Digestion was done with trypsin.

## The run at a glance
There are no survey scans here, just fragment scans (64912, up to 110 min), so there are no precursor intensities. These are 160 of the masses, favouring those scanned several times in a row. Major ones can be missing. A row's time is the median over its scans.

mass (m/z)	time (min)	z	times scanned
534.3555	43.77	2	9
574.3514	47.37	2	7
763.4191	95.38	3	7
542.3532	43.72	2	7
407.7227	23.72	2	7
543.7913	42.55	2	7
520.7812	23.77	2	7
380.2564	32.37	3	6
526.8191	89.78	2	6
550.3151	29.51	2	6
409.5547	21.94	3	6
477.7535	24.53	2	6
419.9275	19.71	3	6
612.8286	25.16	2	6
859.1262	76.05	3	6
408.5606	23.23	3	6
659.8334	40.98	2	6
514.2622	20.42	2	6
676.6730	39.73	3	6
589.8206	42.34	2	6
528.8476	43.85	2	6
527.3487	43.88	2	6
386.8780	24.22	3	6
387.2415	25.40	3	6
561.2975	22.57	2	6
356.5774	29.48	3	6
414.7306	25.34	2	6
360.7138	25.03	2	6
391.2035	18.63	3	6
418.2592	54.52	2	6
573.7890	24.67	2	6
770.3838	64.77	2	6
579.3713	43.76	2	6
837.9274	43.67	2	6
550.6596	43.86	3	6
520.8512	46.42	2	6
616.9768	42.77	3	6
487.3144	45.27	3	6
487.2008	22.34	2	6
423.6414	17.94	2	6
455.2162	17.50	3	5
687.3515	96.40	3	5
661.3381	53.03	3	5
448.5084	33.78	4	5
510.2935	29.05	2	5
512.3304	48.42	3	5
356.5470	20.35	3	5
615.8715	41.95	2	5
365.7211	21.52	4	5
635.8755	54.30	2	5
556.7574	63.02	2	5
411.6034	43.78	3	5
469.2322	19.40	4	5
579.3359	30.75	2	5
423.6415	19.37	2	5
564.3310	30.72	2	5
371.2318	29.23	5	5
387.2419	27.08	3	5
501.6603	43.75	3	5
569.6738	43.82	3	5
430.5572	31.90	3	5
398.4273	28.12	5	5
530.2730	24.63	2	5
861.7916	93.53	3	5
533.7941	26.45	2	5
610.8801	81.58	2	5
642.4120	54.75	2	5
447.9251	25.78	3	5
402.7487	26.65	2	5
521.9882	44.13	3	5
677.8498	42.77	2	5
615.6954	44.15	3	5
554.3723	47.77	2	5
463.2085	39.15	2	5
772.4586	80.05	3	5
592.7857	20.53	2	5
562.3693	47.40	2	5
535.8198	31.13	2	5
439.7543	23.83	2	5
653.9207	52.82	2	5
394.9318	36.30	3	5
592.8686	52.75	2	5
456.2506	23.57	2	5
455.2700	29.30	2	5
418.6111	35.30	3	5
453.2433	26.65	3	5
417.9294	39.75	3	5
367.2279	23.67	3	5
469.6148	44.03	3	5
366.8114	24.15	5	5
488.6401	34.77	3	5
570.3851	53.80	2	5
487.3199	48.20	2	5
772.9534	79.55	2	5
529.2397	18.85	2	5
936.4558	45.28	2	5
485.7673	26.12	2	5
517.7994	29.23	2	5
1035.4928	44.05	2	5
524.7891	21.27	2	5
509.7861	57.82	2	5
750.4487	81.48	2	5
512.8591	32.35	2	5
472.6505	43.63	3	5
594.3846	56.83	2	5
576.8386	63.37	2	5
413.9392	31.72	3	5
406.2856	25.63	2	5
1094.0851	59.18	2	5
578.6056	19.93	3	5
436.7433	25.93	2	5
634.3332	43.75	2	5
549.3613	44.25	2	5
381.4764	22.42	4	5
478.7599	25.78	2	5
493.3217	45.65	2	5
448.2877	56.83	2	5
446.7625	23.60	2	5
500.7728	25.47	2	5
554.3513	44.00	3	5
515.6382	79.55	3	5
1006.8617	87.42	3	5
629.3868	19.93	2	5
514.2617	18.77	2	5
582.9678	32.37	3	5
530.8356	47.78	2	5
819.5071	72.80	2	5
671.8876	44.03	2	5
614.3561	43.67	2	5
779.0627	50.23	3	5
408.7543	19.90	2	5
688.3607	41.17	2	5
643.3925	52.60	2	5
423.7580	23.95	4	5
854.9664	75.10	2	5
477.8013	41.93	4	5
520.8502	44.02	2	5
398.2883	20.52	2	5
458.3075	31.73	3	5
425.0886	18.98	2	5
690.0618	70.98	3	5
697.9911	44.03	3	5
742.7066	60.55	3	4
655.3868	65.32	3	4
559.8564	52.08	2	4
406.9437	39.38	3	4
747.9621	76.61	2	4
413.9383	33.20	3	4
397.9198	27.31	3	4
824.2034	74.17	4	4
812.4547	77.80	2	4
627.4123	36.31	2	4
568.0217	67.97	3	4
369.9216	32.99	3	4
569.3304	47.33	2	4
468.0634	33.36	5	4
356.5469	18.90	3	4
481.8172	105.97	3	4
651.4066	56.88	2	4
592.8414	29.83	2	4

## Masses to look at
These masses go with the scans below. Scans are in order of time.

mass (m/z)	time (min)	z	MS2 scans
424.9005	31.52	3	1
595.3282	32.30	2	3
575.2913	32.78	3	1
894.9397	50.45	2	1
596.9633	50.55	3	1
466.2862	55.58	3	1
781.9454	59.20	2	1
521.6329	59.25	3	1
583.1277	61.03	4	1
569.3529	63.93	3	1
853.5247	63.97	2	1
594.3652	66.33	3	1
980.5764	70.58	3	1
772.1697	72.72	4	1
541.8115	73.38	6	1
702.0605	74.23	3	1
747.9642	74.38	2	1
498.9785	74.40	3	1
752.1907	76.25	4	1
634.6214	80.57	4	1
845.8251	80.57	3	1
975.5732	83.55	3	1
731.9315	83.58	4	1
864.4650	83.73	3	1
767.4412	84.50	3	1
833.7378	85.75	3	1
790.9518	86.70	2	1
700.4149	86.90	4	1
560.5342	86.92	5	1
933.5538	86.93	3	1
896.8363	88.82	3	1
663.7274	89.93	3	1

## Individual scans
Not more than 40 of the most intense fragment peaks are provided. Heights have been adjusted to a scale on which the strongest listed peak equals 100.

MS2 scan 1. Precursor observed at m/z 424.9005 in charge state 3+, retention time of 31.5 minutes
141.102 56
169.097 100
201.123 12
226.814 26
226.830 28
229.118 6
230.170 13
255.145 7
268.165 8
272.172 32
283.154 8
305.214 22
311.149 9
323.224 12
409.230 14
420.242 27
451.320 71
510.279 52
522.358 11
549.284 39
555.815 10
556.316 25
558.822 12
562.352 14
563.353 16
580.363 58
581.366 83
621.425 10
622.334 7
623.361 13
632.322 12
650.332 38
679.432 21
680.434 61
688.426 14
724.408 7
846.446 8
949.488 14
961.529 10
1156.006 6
Matched peaks: 272.172 -> y2 +PR | 409.230 -> y3 +H | 510.279 -> y4 +T | 623.361 -> y5 +L | 724.408 -> y6 +T | 420.242 -> b1 +[TMTpro]-D | 549.284 -> b2 +E | 650.332 -> b3 +T | 255.145 -> y2-NH3 | 632.322 -> b3-H2O | 846.446 -> b5-H2O | 622.334 -> a3 | 305.214 -> tag ion
Matches: {"[TMTpro]-DETLTHPR": "99%"}

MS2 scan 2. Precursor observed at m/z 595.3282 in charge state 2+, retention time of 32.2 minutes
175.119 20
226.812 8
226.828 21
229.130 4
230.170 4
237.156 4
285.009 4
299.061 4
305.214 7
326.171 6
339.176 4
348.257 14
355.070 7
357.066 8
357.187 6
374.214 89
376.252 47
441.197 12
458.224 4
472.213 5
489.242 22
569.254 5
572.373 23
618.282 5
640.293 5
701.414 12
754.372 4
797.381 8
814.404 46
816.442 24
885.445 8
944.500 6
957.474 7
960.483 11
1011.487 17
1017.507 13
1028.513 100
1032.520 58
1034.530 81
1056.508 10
Matched peaks: 175.119 -> y1 +R | 374.214 -> y3 +QA | 489.242 -> y4 +D | 618.282 -> y5 +E | 814.404 -> y7 +PV | 376.252 -> b1 +[TMTpro]-A | 572.373 -> b3 +PV | 701.414 -> b4 +E | 816.442 -> b5 +D | 944.500 -> b6 +Q | 229.130 -> y2-NH3 | 357.187 -> y3-NH3 | 472.213 -> y4-NH3 | 797.381 -> y7-NH3 | 348.257 -> a1 | 326.171 -> internal-PVE | 441.197 -> internal-PVED | 569.254 -> internal-PVEDQ | 640.293 -> internal-PVEDQA | 305.214 -> tag ion
Matches: {"[TMTpro]-APVEDQAR": "99%"}

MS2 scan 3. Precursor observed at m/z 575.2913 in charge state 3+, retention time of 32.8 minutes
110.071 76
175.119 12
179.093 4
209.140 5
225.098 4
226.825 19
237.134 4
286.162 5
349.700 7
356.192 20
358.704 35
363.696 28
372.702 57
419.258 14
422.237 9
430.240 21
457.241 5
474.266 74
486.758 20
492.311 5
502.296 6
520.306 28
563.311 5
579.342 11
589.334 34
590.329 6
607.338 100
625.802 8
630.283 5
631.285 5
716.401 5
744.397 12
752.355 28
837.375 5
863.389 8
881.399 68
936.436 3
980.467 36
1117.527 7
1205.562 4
Matched peaks: 175.119 -> y1 +R | 474.266 -> y4 +TPT | 752.355 -> y6 +YD | 881.399 -> y7 +E | 980.467 -> y8 +V | 1117.527 -> y9 +H | 419.258 -> b1 +[TMTpro]-N | 520.306 -> b2 +T | 607.338 -> b3 +S | 744.397 -> b4 +H | 372.702 -> b4 2+ | 422.237 -> b5 2+ +V | 486.758 -> b6 2+ +E | 625.802 -> b8 2+ +YD | 356.192 -> y3-NH3 | 457.241 -> y4-NH3 | 863.389 -> y7-H2O | 502.296 -> b2-H2O | 363.696 -> b4-H2O 2+ | 492.311 -> a2 | 579.342 -> a3 | 716.401 -> a4 | 209.140 -> internal-HV-CO | 225.098 -> internal-SH | 237.134 -> internal-HV | 110.071 -> imm. H
Matches: {"[TMTpro]-NTSHVEYDTPTR": "99%"}

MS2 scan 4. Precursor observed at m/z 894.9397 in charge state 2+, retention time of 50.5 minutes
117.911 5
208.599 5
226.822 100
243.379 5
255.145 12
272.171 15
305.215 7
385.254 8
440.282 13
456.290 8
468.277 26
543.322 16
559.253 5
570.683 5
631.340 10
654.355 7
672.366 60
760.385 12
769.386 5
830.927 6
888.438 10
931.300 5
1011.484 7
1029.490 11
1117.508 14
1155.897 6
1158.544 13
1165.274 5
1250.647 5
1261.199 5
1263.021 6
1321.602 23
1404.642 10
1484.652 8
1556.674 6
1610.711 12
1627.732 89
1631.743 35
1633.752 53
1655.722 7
Matched peaks: 272.171 -> y2 +PR | 385.254 -> y3 +L | 456.290 -> y4 +A | 543.322 -> y5 +S | 672.366 -> y6 +E | 1029.490 -> y9 +QND | 1158.544 -> y10 +E | 1321.602 -> y11 +Y | 468.277 -> b1 +[TMTpro]-Y | 631.340 -> b2 +Y | 760.385 -> b3 +E | 888.438 -> b4 +Q | 1117.508 -> b6 +ND | 1404.642 -> b9 +ESA | 255.145 -> y2-NH3 | 654.355 -> y6-H2O | 769.386 -> y7-H2O | 1011.484 -> y9-H2O | 440.282 -> a1 | 305.215 -> tag ion
Matches: {"[TMTpro]-YYEQNDESALPR": "99%"}

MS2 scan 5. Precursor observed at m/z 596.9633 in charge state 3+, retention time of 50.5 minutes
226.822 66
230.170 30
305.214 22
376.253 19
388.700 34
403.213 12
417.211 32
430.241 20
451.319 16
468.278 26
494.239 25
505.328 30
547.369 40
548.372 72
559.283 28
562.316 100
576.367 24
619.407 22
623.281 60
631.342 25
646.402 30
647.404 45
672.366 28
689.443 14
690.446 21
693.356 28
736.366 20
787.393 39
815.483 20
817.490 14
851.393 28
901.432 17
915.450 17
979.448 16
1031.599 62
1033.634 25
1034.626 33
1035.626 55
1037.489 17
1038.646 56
Same neutral mass as scan 4, in a different charge state and at about the same time. Shared peaks include scan 4's b1, b2 and y6.
Matched peaks: 672.366 -> y6 | 787.393 -> y7 +D | 901.432 -> y8 +N | 468.278 -> b1 +[TMTpro]-Y | 631.342 -> b2 +Y | 305.214 -> tag ion
Matches: {"[TMTpro]-YYEQNDESALPR": "90%"}

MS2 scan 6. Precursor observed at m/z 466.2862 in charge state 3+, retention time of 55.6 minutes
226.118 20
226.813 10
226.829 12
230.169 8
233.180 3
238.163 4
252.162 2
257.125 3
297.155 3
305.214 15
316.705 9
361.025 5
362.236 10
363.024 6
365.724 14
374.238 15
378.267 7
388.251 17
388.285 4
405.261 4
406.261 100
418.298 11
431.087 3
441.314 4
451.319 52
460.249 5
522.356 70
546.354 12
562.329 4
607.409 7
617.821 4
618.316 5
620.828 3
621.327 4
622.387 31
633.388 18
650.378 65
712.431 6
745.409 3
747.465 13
Matched peaks: 451.319 -> y1 +K[TMTpro] | 522.356 -> y2 +A | 747.465 -> y4 +PQ | 374.238 -> y4 2+ | 406.261 -> b1 +[TMTpro]-T | 650.378 -> b3 +PF | 633.388 -> y3-NH3 | 365.724 -> y4-NH3 2+ | 378.267 -> a1 | 622.387 -> a3 | 226.118 -> internal-PQ | 297.155 -> internal-PQA | 305.214 -> tag ion
Matches: {"[TMTpro]-TPFPQAK[TMTpro]": "90%"}

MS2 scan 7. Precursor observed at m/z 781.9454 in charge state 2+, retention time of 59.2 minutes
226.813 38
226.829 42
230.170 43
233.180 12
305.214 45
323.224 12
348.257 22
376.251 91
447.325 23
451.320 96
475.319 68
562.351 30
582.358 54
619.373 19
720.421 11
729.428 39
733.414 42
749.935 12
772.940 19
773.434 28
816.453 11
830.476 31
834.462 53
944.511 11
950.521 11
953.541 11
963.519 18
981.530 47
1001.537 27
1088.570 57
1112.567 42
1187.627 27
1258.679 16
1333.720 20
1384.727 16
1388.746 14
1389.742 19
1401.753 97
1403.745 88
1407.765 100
Matched peaks: 451.320 -> y1 +K[TMTpro] | 582.358 -> y2 +M | 729.428 -> y3 +F | 830.476 -> y4 +T | 944.511 -> y5 +N | 1001.537 -> y6 +G | 1088.570 -> y7 +S | 1187.627 -> y8 +V | 376.251 -> b1 +[TMTpro]-A | 475.319 -> b2 +V | 562.351 -> b3 +S | 619.373 -> b4 +G | 733.414 -> b5 +N | 834.462 -> b6 +T | 981.530 -> b7 +F | 1112.567 -> b8 +M | 816.453 -> b6-H2O | 963.519 -> b7-H2O | 348.257 -> a1 | 447.325 -> a2 | 953.541 -> a7 | 772.940 -> precursor-H2O 2+ | 773.434 -> precursor-NH3 2+ | 305.214 -> tag ion
Matches: {"[TMTpro]-AVSGNTFMK[TMTpro]": "99%"}

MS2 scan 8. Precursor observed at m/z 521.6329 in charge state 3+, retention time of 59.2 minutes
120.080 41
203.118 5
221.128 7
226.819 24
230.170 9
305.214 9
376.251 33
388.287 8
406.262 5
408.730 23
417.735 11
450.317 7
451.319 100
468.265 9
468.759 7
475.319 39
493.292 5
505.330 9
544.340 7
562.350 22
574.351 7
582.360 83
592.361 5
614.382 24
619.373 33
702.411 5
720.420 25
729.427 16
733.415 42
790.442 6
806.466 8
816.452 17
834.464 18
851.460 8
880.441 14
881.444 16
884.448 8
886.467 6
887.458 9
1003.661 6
The same neutral mass as scan 7, at another charge and at about the same time. The peaks in common include that scan's b2, b3, b4, b5, b6, y1, y2 and y3.
Matched peaks: 451.319 -> y1 +K[TMTpro] | 582.360 -> y2 +M | 729.427 -> y3 +F | 376.251 -> b1 +[TMTpro]-A | 475.319 -> b2 +V | 562.350 -> b3 +S | 619.373 -> b4 +G | 733.415 -> b5 +N | 834.464 -> b6 +T | 544.340 -> b3-H2O | 816.452 -> b6-H2O | 806.466 -> a6 | 120.080 -> imm. F | 305.214 -> tag ion
Matches: {"[TMTpro]-AVSGNTFMK[TMTpro]": "99%"}

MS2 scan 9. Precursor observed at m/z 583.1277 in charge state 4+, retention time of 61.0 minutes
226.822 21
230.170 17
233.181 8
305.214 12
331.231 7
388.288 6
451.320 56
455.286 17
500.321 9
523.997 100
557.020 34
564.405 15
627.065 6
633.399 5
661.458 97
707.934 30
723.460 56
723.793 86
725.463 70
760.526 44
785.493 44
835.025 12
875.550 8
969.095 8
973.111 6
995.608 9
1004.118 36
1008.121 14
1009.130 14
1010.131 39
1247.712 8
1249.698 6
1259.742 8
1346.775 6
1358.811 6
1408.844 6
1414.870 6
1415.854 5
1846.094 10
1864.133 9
Matched peaks: 451.320 -> y1 +K[TMTpro] | 564.405 -> y2 +I | 661.458 -> y3 +P | 331.231 -> y3 2+ | 760.526 -> y4 +V | 875.550 -> y5 +D | 455.286 -> b3 2+ +[TMTpro]-GK[TMTpro]D | 785.493 -> b6 2+ +K[TMTpro]LD | 523.997 -> b6 3+ | 835.025 -> b7 2+ +V | 557.020 -> b7 3+ | 627.065 -> b9 3+ +PI | 305.214 -> tag ion
Matches: {"[TMTpro]-GK[TMTpro]DK[TMTpro]LDVPIK[TMTpro]": "99%"}

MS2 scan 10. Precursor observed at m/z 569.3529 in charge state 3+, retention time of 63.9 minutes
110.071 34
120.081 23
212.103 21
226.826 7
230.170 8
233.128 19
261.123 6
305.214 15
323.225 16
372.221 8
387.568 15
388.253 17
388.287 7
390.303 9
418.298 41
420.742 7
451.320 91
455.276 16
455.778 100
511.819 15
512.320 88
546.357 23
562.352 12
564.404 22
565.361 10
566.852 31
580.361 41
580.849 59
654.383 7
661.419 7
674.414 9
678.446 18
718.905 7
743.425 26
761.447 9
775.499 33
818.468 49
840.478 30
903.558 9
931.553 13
Matched peaks: 451.320 -> y1 +K[TMTpro] | 564.404 -> y2 +I | 678.446 -> y3 +N | 775.499 -> y4 +P | 388.253 -> y4 2+ | 580.849 -> y8 2+ | 387.568 -> y8 3+ | 418.298 -> b1 +[TMTpro]-I | 546.357 -> b2 +Q | 674.414 -> b3 +Q | 761.447 -> b4 +S | 818.468 -> b5 +G | 931.553 -> b6 +I | 661.419 -> y3-NH3 | 390.303 -> a1 | 903.558 -> a6 | 212.103 -> internal-PN | 305.214 -> tag ion
Matches: {"[TMTpro]-IQQSGIPNIK[TMTpro]": "99%"}

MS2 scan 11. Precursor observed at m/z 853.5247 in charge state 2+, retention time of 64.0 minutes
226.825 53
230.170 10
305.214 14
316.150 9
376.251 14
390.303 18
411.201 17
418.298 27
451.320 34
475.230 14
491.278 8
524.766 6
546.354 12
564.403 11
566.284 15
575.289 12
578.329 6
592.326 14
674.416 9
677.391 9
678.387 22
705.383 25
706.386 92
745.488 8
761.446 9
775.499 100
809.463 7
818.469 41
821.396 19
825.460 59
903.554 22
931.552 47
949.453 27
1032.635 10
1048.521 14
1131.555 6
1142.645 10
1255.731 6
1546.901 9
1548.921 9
Same neutral mass as scan 10, at another charge and at about the same time. Recurring here: scan 10's b2, b3, b4, b5, b6, y1, y2 and y4.
Matched peaks: 451.320 -> y1 +K[TMTpro] | 564.403 -> y2 +I | 775.499 -> y4 +PN | 1032.635 -> y7 +SGI | 418.298 -> b1 +[TMTpro]-I | 546.354 -> b2 +Q | 674.416 -> b3 +Q | 761.446 -> b4 +S | 818.469 -> b5 +G | 931.552 -> b6 +I | 1142.645 -> b8 +PN | 1255.731 -> b9 +I | 390.303 -> a1 | 903.554 -> a6 | 305.214 -> tag ion
Matches: {"[TMTpro]-IQQSGIPNIK[TMTpro]": "99%"}

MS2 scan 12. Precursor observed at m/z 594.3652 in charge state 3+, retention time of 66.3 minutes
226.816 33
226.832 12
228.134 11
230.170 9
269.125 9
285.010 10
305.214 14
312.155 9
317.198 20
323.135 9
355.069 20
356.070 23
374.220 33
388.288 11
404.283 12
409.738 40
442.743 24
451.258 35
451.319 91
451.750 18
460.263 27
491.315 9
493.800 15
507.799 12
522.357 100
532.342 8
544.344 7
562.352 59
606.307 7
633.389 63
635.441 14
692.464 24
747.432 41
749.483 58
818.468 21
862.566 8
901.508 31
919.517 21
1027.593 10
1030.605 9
Matched peaks: 451.319 -> y1 +K[TMTpro] | 522.357 -> y2 +A | 635.441 -> y3 +L | 692.464 -> y4 +G | 749.483 -> y5 +G | 862.566 -> y6 +L | 404.283 -> b1 +[TMTpro]-V | 491.315 -> b2 +S | 562.352 -> b3 +A | 633.389 -> b4 +A | 747.432 -> b5 +N | 818.468 -> b6 +A | 919.517 -> b7 +T | 544.344 -> b3-H2O | 901.508 -> b7-H2O | 228.134 -> internal-LGG | 305.214 -> tag ion
Matches: {"[TMTpro]-VSAANATLGGLAK[TMTpro]": "99%"}

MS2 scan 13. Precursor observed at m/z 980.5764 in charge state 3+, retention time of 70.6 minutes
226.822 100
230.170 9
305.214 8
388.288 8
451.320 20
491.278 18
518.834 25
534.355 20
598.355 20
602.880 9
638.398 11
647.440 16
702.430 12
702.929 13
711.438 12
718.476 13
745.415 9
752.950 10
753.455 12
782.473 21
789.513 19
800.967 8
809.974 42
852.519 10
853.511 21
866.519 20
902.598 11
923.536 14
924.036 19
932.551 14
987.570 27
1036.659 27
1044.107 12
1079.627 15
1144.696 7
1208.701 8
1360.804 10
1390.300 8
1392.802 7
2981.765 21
Matched peaks: 451.320 -> y1 +K[TMTpro] | 598.355 -> y2 +M[Oxidation] | 711.438 -> y3 +I | 782.473 -> y4 +A | 853.511 -> y5 +A | 1208.701 -> y8 +NQL | 491.278 -> b2 +[TMTpro]-AD | 1036.659 -> b4 +LK[TMTpro] | 518.834 -> b4 2+ | 602.880 -> b6 2+ +PA | 638.398 -> b7 2+ +A | 702.430 -> b8 2+ +Q | 752.950 -> b9 2+ +T | 809.974 -> b10 2+ +N | 866.519 -> b11 2+ +I | 923.536 -> b12 2+ +N | 987.570 -> b13 2+ +Q | 1044.107 -> b14 2+ +L | 1079.627 -> b15 2+ +A | 534.355 -> y2-CH4SO | 647.440 -> y3-CH4SO | 718.476 -> y4-CH4SO | 789.513 -> y5-CH4SO | 902.598 -> y6-CH4SO | 1144.696 -> y8-CH4SO | 800.967 -> b10-H2O 2+ | 305.214 -> tag ion | 702.929 -> b8 2+ isotope | 753.455 -> b9 2+ isotope | 924.036 -> b12 2+ isotope
Matches: {"[TMTpro]-ADLK[TMTpro]PAAQTNINQLAAIM[Oxidation]K[TMTpro]": "99%"}

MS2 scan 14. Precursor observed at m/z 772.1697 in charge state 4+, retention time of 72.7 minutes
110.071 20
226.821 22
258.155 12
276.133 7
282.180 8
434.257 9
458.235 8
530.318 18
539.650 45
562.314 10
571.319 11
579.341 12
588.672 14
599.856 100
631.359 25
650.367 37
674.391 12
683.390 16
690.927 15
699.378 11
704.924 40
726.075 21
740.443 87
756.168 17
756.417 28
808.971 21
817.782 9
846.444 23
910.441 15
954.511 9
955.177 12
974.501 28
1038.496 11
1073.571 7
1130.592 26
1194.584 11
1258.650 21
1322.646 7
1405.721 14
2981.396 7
Matched peaks: 910.441 -> y7 | 1038.496 -> y8 +Q | 1194.584 -> y10 +GV | 1322.646 -> y11 +Q | 434.257 -> b1 +[TMTpro]-E | 562.314 -> b2 +Q | 599.856 -> b5 2+ +FGK[TMTpro] | 704.924 -> b7 2+ +PI | 740.443 -> b8 2+ +A | 808.971 -> b9 2+ +H | 539.650 -> b9 3+ | 588.672 -> b10 3+ +F | 631.359 -> b11 3+ +Q | 650.367 -> b12 3+ +G | 683.390 -> b13 3+ +V | 726.075 -> b14 3+ +Q | 817.782 -> b16 3+ +FQ | 258.155 -> y2-CH4SO | 458.235 -> y4-CH4SO | 571.319 -> y5-CH4SO | 699.378 -> y6-CH4SO | 846.444 -> y7-CH4SO | 974.501 -> y8-CH4SO | 1073.571 -> y9-CH4SO | 1130.592 -> y10-CH4SO | 1258.650 -> y11-CH4SO | 1405.721 -> y12-CH4SO | 756.168 -> precursor-CH4SO 4+ | 276.133 -> internal-QF | 282.180 -> internal-PIA | 110.071 -> imm. H | 756.417 -> precursor-CH4SO 4+ isotope
Matches: {"[TMTpro]-EQFGK[TMTpro]PIAHFQGVQFQLAEM[Oxidation]R": "99%"}

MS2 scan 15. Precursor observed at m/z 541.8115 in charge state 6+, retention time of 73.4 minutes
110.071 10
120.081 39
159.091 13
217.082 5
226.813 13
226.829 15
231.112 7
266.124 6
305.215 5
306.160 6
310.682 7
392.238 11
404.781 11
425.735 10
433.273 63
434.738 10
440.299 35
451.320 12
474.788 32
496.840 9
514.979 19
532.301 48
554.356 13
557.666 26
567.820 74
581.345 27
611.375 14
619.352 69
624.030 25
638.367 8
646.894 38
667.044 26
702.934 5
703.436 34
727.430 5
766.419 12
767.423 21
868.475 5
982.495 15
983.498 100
Matched peaks: 451.320 -> y1 +K[TMTpro] | 474.788 -> y5 2+ | 532.301 -> y6 2+ +N[Deamidated] | 567.820 -> y7 2+ +A | 404.781 -> b2 2+ +[TMTpro]-K[TMTpro]A | 440.299 -> b3 2+ +A | 496.840 -> b4 2+ +I | 554.356 -> b5 2+ +D | 611.375 -> b6 2+ +N | 646.894 -> b7 2+ +A | 703.436 -> b8 2+ +I | 514.979 -> b9 3+ +H | 557.666 -> b10 3+ +Q | 581.345 -> b11 3+ +A | 624.030 -> b12 3+ +Q | 667.044 -> b13 3+ +E | 266.124 -> internal-HQ | 110.071 -> imm. H | 120.081 -> imm. F | 305.215 -> tag ion
Matches: {"[TMTpro]-K[TMTpro]AAIDNAIHQAQELAN[Deamidated]GFHRK[TMTpro]": "95%"}

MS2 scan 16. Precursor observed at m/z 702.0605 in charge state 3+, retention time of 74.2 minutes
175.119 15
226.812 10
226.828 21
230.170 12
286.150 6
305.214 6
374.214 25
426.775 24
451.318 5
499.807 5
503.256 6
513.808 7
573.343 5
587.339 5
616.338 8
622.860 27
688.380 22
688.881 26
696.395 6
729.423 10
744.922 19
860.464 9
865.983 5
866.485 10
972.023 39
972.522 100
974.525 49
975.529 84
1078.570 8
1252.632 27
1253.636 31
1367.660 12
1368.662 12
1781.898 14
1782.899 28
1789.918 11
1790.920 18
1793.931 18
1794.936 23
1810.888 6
Matched peaks: 175.119 -> y1 +R | 374.214 -> y3 +AQ | 503.256 -> y4 +E | 616.338 -> y5 +L | 729.423 -> y6 +L | 860.464 -> y7 +M | 1078.570 -> y9 +FA | 1252.632 -> y11 +SS | 1367.660 -> y12 +D | 426.775 -> b2 2+ +[TMTpro]-K[TMTpro]D | 513.808 -> b4 2+ +SS | 587.339 -> b5 2+ +F | 622.860 -> b6 2+ +A | 688.380 -> b7 2+ +M | 744.922 -> b8 2+ +L | 865.983 -> b10 2+ +LE | 286.150 -> y2-NH3 | 305.214 -> tag ion | 688.881 -> b7 2+ isotope | 866.485 -> b10 2+ isotope | 1253.636 -> y11 isotope | 1368.662 -> y12 isotope
Matches: {"[TMTpro]-K[TMTpro]DSSFAMLLEAQR": "99%"}

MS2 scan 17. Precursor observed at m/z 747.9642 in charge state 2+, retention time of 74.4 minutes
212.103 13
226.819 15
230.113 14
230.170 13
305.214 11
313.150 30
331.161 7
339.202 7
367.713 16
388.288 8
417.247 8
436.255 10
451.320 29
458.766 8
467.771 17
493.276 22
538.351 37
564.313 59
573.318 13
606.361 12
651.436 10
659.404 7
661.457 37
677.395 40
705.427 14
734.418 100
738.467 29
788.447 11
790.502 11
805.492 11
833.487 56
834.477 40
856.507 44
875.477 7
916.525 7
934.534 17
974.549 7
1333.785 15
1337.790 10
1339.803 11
Matched peaks: 451.320 -> y1 +K[TMTpro] | 661.457 -> y3 +PL | 790.502 -> y4 +E | 436.255 -> b1 +[TMTpro]-M | 493.276 -> b2 +G | 606.361 -> b3 +L | 705.427 -> b4 +V | 834.477 -> b5 +E | 305.214 -> tag ion
Matches: {"[TMTpro]-MGLVEPLK[TMTpro]": "99%"}

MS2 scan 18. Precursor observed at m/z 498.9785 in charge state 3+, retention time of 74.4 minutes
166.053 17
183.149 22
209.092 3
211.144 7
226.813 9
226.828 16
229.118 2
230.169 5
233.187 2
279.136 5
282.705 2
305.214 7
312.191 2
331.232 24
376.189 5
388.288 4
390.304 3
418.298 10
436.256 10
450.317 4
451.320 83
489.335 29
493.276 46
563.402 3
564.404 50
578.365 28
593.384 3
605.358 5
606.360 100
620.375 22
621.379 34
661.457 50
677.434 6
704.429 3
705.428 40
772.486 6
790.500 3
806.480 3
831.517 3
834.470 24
The same neutral mass as scan 17, in a different charge state and at about the same time. Recurring here: that scan's b1, b2, b3, b4, b5, y1, y3 and y4.
Matched peaks: 451.320 -> y1 +K[TMTpro] | 564.404 -> y2 +L | 282.705 -> y2 2+ | 661.457 -> y3 +P | 331.232 -> y3 2+ | 790.500 -> y4 +E | 436.256 -> b1 +[TMTpro]-M | 493.276 -> b2 +G | 606.360 -> b3 +L | 705.428 -> b4 +V | 834.470 -> b5 +E | 772.486 -> y4-H2O | 578.365 -> a3 | 677.434 -> a4 | 806.480 -> a5 | 183.149 -> internal-PL-CO | 211.144 -> internal-PL | 229.118 -> internal-VE | 305.214 -> tag ion
Matches: {"[TMTpro]-MGLVEPLK[TMTpro]": "99%"}

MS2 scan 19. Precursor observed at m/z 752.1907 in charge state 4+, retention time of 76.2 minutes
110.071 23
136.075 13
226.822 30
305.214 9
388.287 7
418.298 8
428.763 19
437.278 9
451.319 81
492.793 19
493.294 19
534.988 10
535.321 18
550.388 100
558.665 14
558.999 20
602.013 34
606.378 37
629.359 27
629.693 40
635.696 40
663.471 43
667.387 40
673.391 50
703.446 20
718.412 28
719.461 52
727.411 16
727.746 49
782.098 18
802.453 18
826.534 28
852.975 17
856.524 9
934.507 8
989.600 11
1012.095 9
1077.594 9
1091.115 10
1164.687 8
Matched peaks: 451.319 -> y1 +K[TMTpro] | 550.388 -> y2 +V | 663.471 -> y3 +I | 826.534 -> y4 +Y | 989.600 -> y5 +Y | 493.294 -> b2 +[TMTpro]-ST | 606.378 -> b3 +L | 719.461 -> b4 +I | 856.524 -> b5 +H | 428.763 -> b5 2+ | 492.793 -> b6 2+ +Q | 534.988 -> b9 3+ +GEK[TMTpro] | 558.665 -> b10 3+ +A | 727.411 -> b14 3+ | 110.071 -> imm. H | 136.075 -> imm. Y | 305.214 -> tag ion | 535.321 -> b9 3+ isotope | 558.999 -> b10 3+ isotope
Matches: {"[TMTpro]-STLIHQGEK[TMTpro]AETLYYIVK[TMTpro]": "99%"}

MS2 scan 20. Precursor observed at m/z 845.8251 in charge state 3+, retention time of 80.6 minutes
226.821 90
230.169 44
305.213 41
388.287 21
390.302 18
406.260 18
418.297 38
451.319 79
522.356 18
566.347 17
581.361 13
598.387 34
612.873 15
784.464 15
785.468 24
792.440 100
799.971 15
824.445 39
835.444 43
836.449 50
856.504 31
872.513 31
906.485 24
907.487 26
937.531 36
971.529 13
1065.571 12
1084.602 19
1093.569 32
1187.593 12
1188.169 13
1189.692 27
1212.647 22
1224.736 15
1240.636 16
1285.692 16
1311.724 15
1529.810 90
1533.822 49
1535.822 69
Matched peaks: 451.319 -> y1 +K[TMTpro] | 566.347 -> y2 +D | 792.440 -> y4 +PE | 1224.736 -> y5 +K[TMTpro] | 612.873 -> y5 2+ | 799.971 -> y8 2+ +FQV | 856.504 -> y9 2+ +I | 418.297 -> b1 +[TMTpro]-L | 581.361 -> b2 +Y | 824.445 -> b4 +NE | 937.531 -> b5 +I | 1084.602 -> b6 +F | 1212.647 -> b7 +Q | 1311.724 -> b8 +V | 872.513 -> b9 2+ +K[TMTpro] | 390.302 -> a1 | 305.213 -> tag ion
Matches: {"[TMTpro]-LYNEIFQVK[TMTpro]PEDK[TMTpro]": "99%"}

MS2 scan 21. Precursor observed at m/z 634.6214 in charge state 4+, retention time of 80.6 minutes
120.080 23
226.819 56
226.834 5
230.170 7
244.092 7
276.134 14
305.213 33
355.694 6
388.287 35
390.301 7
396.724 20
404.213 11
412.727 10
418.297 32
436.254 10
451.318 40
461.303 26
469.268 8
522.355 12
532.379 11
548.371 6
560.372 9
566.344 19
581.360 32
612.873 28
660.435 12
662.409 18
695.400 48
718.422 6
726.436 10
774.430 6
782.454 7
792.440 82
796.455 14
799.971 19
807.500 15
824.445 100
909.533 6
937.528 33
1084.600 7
The same neutral mass as scan 20, at another charge and at about the same time. The peaks in common include that scan's b4, b5, b6, y1, y2, y4, y5 2+ and y8 2+.
Matched peaks: 451.318 -> y1 +K[TMTpro] | 566.344 -> y2 +D | 792.440 -> y4 +PE | 396.724 -> y4 2+ | 612.873 -> y5 2+ +K[TMTpro] | 662.409 -> y6 2+ +V | 726.436 -> y7 2+ +Q | 799.971 -> y8 2+ +F | 418.297 -> b1 +[TMTpro]-L | 581.360 -> b2 +Y | 695.400 -> b3 +N | 824.445 -> b4 +E | 937.528 -> b5 +I | 1084.600 -> b6 +F | 774.430 -> y4-H2O | 390.301 -> a1 | 796.455 -> a4 | 909.533 -> a5 | 244.092 -> internal-NE | 276.134 -> internal-FQ | 532.379 -> internal-VK[TMTpro] | 660.435 -> internal-QVK[TMTpro] | 807.500 -> internal-FQVK[TMTpro] | 120.080 -> imm. F | 305.213 -> tag ion
Matches: {"[TMTpro]-LYNEIFQVK[TMTpro]PEDK[TMTpro]": "99%"}

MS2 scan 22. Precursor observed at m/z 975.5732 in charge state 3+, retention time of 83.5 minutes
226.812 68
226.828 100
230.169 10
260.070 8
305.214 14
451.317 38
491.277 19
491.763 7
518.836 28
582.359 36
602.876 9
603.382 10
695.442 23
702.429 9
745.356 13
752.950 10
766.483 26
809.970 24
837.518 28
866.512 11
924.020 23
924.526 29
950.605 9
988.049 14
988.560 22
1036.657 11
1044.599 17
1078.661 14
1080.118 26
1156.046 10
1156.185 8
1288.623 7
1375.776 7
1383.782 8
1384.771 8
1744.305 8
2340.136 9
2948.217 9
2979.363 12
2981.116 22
Compared with scan 13, this peptide measures about 15.01 Da lighter. The peaks in common include scan 13's b4, b4 2+, b6 2+, b8 2+, b9 2+, b10 2+, b11 2+ and y1.
Matched peaks: 451.317 -> y1 +K[TMTpro] | 582.359 -> y2 +M | 695.442 -> y3 +I | 766.483 -> y4 +A | 837.518 -> y5 +A | 950.605 -> y6 +L | 1078.661 -> y7 +Q | 491.277 -> b2 +[TMTpro]-AD | 1036.657 -> b4 +LK[TMTpro] | 518.836 -> b4 2+ | 602.876 -> b6 2+ +PA | 702.429 -> b8 2+ +AQ | 752.950 -> b9 2+ +T | 809.970 -> b10 2+ +N | 866.512 -> b11 2+ +I | 924.020 -> b12 2+ +N[Deamidated] | 988.049 -> b13 2+ +Q | 1044.599 -> b14 2+ +L | 1080.118 -> b15 2+ +A | 305.214 -> tag ion | 603.382 -> b6 2+ isotope | 924.526 -> b12 2+ isotope | 988.560 -> b13 2+ isotope
Matches: {"[TMTpro]-ADLK[TMTpro]PAAQTNIN[Deamidated]QLAAIMK[TMTpro]": "98%"}

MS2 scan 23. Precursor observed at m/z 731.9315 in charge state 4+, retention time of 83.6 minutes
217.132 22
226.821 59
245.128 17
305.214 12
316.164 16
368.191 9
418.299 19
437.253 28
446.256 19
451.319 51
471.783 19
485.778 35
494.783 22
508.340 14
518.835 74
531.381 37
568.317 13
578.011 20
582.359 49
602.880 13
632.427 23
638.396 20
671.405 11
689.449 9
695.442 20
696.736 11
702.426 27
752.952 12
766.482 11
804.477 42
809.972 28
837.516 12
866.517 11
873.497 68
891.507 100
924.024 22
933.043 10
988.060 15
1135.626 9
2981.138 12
Same neutral mass as scan 22, at another charge and at about the same time. Recurring here: scan 22's b11 2+, b12 2+, b13 2+, y1, y2, y3, y4 and y5.
Matched peaks: 451.319 -> y1 +K[TMTpro] | 582.359 -> y2 +M | 695.442 -> y3 +I | 766.482 -> y4 +A | 837.516 -> y5 +A | 518.835 -> b4 2+ | 602.880 -> b6 2+ +PA | 638.396 -> b7 2+ +A | 702.426 -> b8 2+ +Q | 752.952 -> b9 2+ +T | 809.972 -> b10 2+ +N | 866.517 -> b11 2+ +I | 924.024 -> b12 2+ +N[Deamidated] | 988.060 -> b13 2+ +Q | 368.191 -> internal-PAAQ | 305.214 -> tag ion
Matches: {"[TMTpro]-ADLK[TMTpro]PAAQTNIN[Deamidated]QLAAIMK[TMTpro]": "95%"}

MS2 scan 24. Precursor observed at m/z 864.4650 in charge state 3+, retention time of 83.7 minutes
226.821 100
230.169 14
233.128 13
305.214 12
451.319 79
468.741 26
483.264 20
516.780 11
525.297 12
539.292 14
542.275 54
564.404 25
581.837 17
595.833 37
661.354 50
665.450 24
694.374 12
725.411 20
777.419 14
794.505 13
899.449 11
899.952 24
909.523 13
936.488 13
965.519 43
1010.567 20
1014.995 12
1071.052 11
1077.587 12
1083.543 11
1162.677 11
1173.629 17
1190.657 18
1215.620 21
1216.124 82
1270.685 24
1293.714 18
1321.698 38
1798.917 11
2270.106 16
Matched peaks: 451.319 -> y1 +K[TMTpro] | 564.404 -> y2 +L | 665.450 -> y3 +T | 909.523 -> y5 +DE | 1010.567 -> y6 +T | 1173.629 -> y7 +Y | 1270.685 -> y8 +P | 1077.587 -> b6 | 539.292 -> b6 2+ | 1190.657 -> b7 +L | 595.833 -> b7 2+ | 1321.698 -> b8 +M | 661.354 -> b8 2+ | 899.449 -> b12 2+ | 777.419 -> b4-NH3 | 1293.714 -> a8 | 305.214 -> tag ion | 899.952 -> b12 2+ isotope
Matches: {"[TMTpro]-FGREPWLMPYTDETLK[TMTpro]": "99%"}

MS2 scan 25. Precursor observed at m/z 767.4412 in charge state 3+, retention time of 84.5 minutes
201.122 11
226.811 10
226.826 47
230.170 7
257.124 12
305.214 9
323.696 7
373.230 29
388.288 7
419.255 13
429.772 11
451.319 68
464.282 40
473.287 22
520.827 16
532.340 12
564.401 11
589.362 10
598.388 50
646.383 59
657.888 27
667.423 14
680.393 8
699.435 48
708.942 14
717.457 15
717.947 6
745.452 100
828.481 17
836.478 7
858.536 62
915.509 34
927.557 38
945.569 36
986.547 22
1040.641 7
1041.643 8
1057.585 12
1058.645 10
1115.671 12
Matched peaks: 451.319 -> y1 +K[TMTpro] | 598.388 -> y2 +F | 699.435 -> y3 +T | 828.481 -> y4 +E | 915.509 -> y5 +S | 986.547 -> y6 +A | 1057.585 -> y7 +A | 419.255 -> b1 +[TMTpro]-N | 532.340 -> b2 +I | 589.362 -> b3 +G | 646.383 -> b4 +G | 745.452 -> b5 +V | 858.536 -> b6 +I | 945.569 -> b7 +S | 1058.645 -> b8 +I | 1115.671 -> b9 +G | 927.557 -> b7-H2O | 1040.641 -> b8-H2O | 717.457 -> a5 | 201.122 -> internal-IS | 257.124 -> internal-GQA | 305.214 -> tag ion | 1041.643 -> b8-H2O isotope
Matches: {"[TMTpro]-NIGGVISIGQAASETFK[TMTpro]": "99%"}

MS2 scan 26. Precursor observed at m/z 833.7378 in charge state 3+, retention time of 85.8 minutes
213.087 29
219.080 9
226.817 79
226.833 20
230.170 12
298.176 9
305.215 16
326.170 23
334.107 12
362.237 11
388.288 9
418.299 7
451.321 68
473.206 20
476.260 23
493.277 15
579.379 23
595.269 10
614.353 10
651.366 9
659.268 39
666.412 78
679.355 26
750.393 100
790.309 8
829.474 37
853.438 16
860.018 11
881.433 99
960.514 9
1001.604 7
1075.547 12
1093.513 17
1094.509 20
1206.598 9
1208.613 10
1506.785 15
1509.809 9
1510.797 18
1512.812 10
Matched peaks: 451.321 -> y1 +K[TMTpro] | 579.379 -> y2 +Q | 666.412 -> y3 +S | 829.474 -> y4 +Y | 960.514 -> y5 +M | 1075.547 -> y6 +D | 362.237 -> b1 +[TMTpro]-G | 493.277 -> b2 +M | 679.355 -> b3 +W | 750.393 -> b4 +A | 881.433 -> b5 +M | 1093.513 -> b7 +PD | 1206.598 -> b8 +L | 651.366 -> a3 | 853.438 -> a5 | 213.087 -> internal-PD | 219.080 -> internal-M[Oxidation]A | 326.170 -> internal-PDL | 334.107 -> internal-M[Oxidation]AD | 473.206 -> internal-PDLM[Oxidation] | 659.268 -> internal-PDLM[Oxidation]AD | 305.215 -> tag ion | 1094.509 -> b7 isotope
Matches: {"[TMTpro]-GMWAMPDLM[Oxidation]ADMYSQK[TMTpro]": "99%"}

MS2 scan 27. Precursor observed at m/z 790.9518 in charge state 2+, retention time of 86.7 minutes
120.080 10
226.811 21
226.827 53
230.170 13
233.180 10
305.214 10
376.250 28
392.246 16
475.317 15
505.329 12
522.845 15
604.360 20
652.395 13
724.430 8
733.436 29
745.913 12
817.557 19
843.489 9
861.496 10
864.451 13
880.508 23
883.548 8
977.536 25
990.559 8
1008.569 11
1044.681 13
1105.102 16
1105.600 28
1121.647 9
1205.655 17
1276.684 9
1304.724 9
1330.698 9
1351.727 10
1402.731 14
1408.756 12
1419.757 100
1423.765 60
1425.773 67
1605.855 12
Matched peaks: 864.451 -> y8 | 977.536 -> y9 +I | 1205.655 -> y11 +VE | 376.250 -> b1 +[TMTpro]-A | 475.317 -> b2 +V | 604.360 -> b3 +E | 861.496 -> b6 +IGS | 1008.569 -> b7 +F | 1121.647 -> b8 +L | 724.430 -> b11 2+ +LGR | 843.489 -> b6-H2O | 990.559 -> b7-H2O | 120.080 -> imm. F | 305.214 -> tag ion
Matches: {"[TMTpro]-AVEIGSFLLGRD": "99%"}

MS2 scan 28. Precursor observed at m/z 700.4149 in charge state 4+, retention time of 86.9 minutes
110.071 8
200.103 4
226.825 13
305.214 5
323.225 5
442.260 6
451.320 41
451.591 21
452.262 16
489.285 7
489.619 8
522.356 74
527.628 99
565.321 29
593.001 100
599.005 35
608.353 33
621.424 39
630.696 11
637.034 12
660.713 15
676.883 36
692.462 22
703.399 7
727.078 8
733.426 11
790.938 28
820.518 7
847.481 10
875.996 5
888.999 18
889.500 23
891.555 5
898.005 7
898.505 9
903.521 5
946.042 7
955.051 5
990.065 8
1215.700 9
Matched peaks: 451.320 -> y1 +K[TMTpro] | 522.356 -> y2 +A | 621.424 -> y3 +V | 692.462 -> y4 +A | 820.518 -> y5 +Q | 891.555 -> y6 +A | 903.521 -> b5 | 452.262 -> b5 2+ | 1215.700 -> b8 +QLA | 608.353 -> b8 2+ | 676.883 -> b9 2+ +H | 451.591 -> b9 3+ | 733.426 -> b10 2+ +I | 489.285 -> b10 3+ | 790.938 -> b11 2+ +D | 527.628 -> b11 3+ | 847.481 -> b12 2+ +L | 565.321 -> b12 3+ | 898.005 -> b13 2+ +T | 599.005 -> b13 3+ | 990.065 -> b15 2+ +LA | 888.999 -> b13-H2O 2+ | 946.042 -> b14-NH3 2+ | 200.103 -> internal-AQ | 110.071 -> imm. H | 305.214 -> tag ion | 489.619 -> b10 3+ isotope | 889.500 -> b13-H2O 2+ isotope | 898.505 -> b13 2+ isotope
Matches: {"[TMTpro]-ERVVDQLAHIDLTLAQAVAK[TMTpro]": "99%"}

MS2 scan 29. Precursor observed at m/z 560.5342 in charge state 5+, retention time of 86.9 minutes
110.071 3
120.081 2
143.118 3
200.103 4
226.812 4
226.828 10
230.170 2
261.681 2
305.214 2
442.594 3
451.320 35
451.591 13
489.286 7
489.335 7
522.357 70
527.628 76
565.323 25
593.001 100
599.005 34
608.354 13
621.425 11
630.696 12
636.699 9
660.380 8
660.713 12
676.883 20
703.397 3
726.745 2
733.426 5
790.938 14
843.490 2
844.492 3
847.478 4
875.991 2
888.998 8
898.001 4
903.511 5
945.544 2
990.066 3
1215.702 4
The same neutral mass as scan 28, at another charge and at about the same time. The peaks in common include that scan's b12 2+, b12 3+, b13 2+, b13 3+, b15 2+, y1, y2 and y3.
Matched peaks: 451.320 -> y1 +K[TMTpro] | 522.357 -> y2 +A | 261.681 -> y2 2+ | 621.425 -> y3 +V | 1215.702 -> b8 | 608.354 -> b8 2+ | 676.883 -> b9 2+ +H | 451.591 -> b9 3+ | 733.426 -> b10 2+ +I | 489.286 -> b10 3+ | 790.938 -> b11 2+ +D | 527.628 -> b11 3+ | 847.478 -> b12 2+ +L | 565.323 -> b12 3+ | 898.001 -> b13 2+ +T | 599.005 -> b13 3+ | 636.699 -> b14 3+ +L | 990.066 -> b15 2+ +A | 660.380 -> b15 3+ | 726.745 -> b17 3+ +QA | 888.998 -> b13-H2O 2+ | 945.544 -> b14-H2O 2+ | 200.103 -> internal-AQ | 110.071 -> imm. H | 305.214 -> tag ion | 660.713 -> b15 3+ isotope
Matches: {"[TMTpro]-ERVVDQLAHIDLTLAQAVAK[TMTpro]": "99%"}

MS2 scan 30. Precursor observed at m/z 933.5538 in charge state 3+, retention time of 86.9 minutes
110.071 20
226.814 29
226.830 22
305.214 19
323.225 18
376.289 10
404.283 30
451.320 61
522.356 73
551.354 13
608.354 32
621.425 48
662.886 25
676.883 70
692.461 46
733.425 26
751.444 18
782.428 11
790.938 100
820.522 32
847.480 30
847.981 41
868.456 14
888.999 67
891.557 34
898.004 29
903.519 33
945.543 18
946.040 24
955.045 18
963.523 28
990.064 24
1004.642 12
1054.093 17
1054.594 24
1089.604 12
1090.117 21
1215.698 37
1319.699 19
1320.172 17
The same neutral mass as scan 29, in a different charge state and at about the same time. Recurring here: scan 29's b10 2+, b11 2+, b12 2+, b13 2+, b15 2+, y1, y2 and y3.
Matched peaks: 451.320 -> y1 +K[TMTpro] | 522.356 -> y2 +A | 621.425 -> y3 +V | 692.461 -> y4 +A | 820.522 -> y5 +Q | 891.557 -> y6 +A | 1004.642 -> y7 +L | 903.519 -> b5 | 1215.698 -> b8 +QLA | 608.354 -> b8 2+ | 676.883 -> b9 2+ +H | 733.425 -> b10 2+ +I | 790.938 -> b11 2+ +D | 847.480 -> b12 2+ +L | 898.004 -> b13 2+ +T | 990.064 -> b15 2+ +LA | 1054.093 -> b16 2+ +Q | 1089.604 -> b17 2+ +A | 782.428 -> b11-NH3 2+ | 888.999 -> b13-H2O 2+ | 945.543 -> b14-H2O 2+ | 946.040 -> b14-NH3 2+ | 110.071 -> imm. H | 305.214 -> tag ion | 847.981 -> b12 2+ isotope | 1054.594 -> b16 2+ isotope
Matches: {"[TMTpro]-ERVVDQLAHIDLTLAQAVAK[TMTpro]": "99%"}

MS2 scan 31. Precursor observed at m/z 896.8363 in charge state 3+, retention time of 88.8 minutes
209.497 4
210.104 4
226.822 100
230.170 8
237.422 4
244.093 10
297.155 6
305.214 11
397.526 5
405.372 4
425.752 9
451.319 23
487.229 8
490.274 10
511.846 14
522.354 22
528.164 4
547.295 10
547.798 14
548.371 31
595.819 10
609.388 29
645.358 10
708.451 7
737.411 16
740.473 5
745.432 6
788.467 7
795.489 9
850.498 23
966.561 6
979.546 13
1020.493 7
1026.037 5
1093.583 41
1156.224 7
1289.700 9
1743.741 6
Matched peaks: 451.319 -> y1 +K[TMTpro] | 522.354 -> y2 +A | 609.388 -> y3 +S | 708.451 -> y4 +V | 795.489 -> y5 +S | 737.411 -> b4 | 850.498 -> b5 +I | 979.546 -> b6 +E | 1093.583 -> b7 +N | 1289.700 -> b9 +PV | 305.214 -> tag ion
Matches: {"[TMTpro]-LDGFIENPVVLQYTSVSAK[TMTpro]": "90%"}

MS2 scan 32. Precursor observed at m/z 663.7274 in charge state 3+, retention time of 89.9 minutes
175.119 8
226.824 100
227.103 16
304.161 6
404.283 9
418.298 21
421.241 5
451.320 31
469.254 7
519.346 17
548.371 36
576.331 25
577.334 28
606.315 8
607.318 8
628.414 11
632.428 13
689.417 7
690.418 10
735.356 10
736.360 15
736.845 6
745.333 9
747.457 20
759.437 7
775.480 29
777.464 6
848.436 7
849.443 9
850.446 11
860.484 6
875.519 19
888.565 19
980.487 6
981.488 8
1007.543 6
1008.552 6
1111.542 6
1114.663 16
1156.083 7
Matched peaks: 175.119 -> y1 +R | 628.414 -> y5 | 775.480 -> y6 +F | 888.565 -> y7 +I | 1114.663 -> y9 +PE | 418.298 -> b1 +[TMTpro]-I | 519.346 -> b2 +T | 632.428 -> b3 +L | 747.457 -> b4 +D | 875.519 -> b5 +Q
Matches: {"[TMTpro]-ITLDQPEIFLIQVR": "99%"}
Likely co-fragmented peptide: [TMTpro]-VGDLSTEMIEHFFR, 3+, precursor 662.34. Ions: 469.254 -> y3 | 576.331 -> b3 | 606.315 -> y4 | 689.417 -> b4 | 735.356 -> y5 | 848.436 -> y6

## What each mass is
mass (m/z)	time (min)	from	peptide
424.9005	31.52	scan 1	[TMTpro]-DETLTHPR
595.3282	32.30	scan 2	[TMTpro]-APVEDQAR
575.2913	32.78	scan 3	[TMTpro]-NTSHVEYDTPTR
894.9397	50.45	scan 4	[TMTpro]-YYEQNDESALPR
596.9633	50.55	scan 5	[TMTpro]-YYEQNDESALPR
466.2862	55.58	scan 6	[TMTpro]-TPFPQAK[TMTpro]
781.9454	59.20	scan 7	[TMTpro]-AVSGNTFMK[TMTpro]
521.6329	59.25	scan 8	[TMTpro]-AVSGNTFMK[TMTpro]
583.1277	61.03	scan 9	[TMTpro]-GK[TMTpro]DK[TMTpro]LDVPIK[TMTpro]
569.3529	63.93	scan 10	[TMTpro]-IQQSGIPNIK[TMTpro]
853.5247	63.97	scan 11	[TMTpro]-IQQSGIPNIK[TMTpro]
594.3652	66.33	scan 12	[TMTpro]-VSAANATLGGLAK[TMTpro]
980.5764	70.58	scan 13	[TMTpro]-ADLK[TMTpro]PAAQTNINQLAAIM[Oxidation]K[TMTpro]
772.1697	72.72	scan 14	[TMTpro]-EQFGK[TMTpro]PIAHFQGVQFQLAEM[Oxidation]R
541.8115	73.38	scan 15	[TMTpro]-K[TMTpro]AAIDNAIHQAQELAN[Deamidated]GFHRK[TMTpro]
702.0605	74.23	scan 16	[TMTpro]-K[TMTpro]DSSFAMLLEAQR
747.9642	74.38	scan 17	[TMTpro]-MGLVEPLK[TMTpro]
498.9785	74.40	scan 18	[TMTpro]-MGLVEPLK[TMTpro]
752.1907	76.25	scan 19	[TMTpro]-STLIHQGEK[TMTpro]AETLYYIVK[TMTpro]
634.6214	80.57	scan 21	[TMTpro]-LYNEIFQVK[TMTpro]PEDK[TMTpro]
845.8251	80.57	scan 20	[TMTpro]-LYNEIFQVK[TMTpro]PEDK[TMTpro]
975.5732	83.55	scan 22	[TMTpro]-ADLK[TMTpro]PAAQTNIN[Deamidated]QLAAIMK[TMTpro]
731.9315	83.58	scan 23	[TMTpro]-ADLK[TMTpro]PAAQTNIN[Deamidated]QLAAIMK[TMTpro]
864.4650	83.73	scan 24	[TMTpro]-FGREPWLMPYTDETLK[TMTpro]
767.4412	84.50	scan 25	[TMTpro]-NIGGVISIGQAASETFK[TMTpro]
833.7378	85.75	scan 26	[TMTpro]-GMWAMPDLM[Oxidation]ADMYSQK[TMTpro]
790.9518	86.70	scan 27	[TMTpro]-AVEIGSFLLGRD
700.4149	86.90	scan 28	[TMTpro]-ERVVDQLAHIDLTLAQAVAK[TMTpro]
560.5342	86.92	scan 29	[TMTpro]-ERVVDQLAHIDLTLAQAVAK[TMTpro]
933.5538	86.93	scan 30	[TMTpro]-ERVVDQLAHIDLTLAQAVAK[TMTpro]
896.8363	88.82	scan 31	[TMTpro]-LDGFIENPVVLQYTSVSAK[TMTpro]
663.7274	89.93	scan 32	[TMTpro]-ITLDQPEIFLIQVR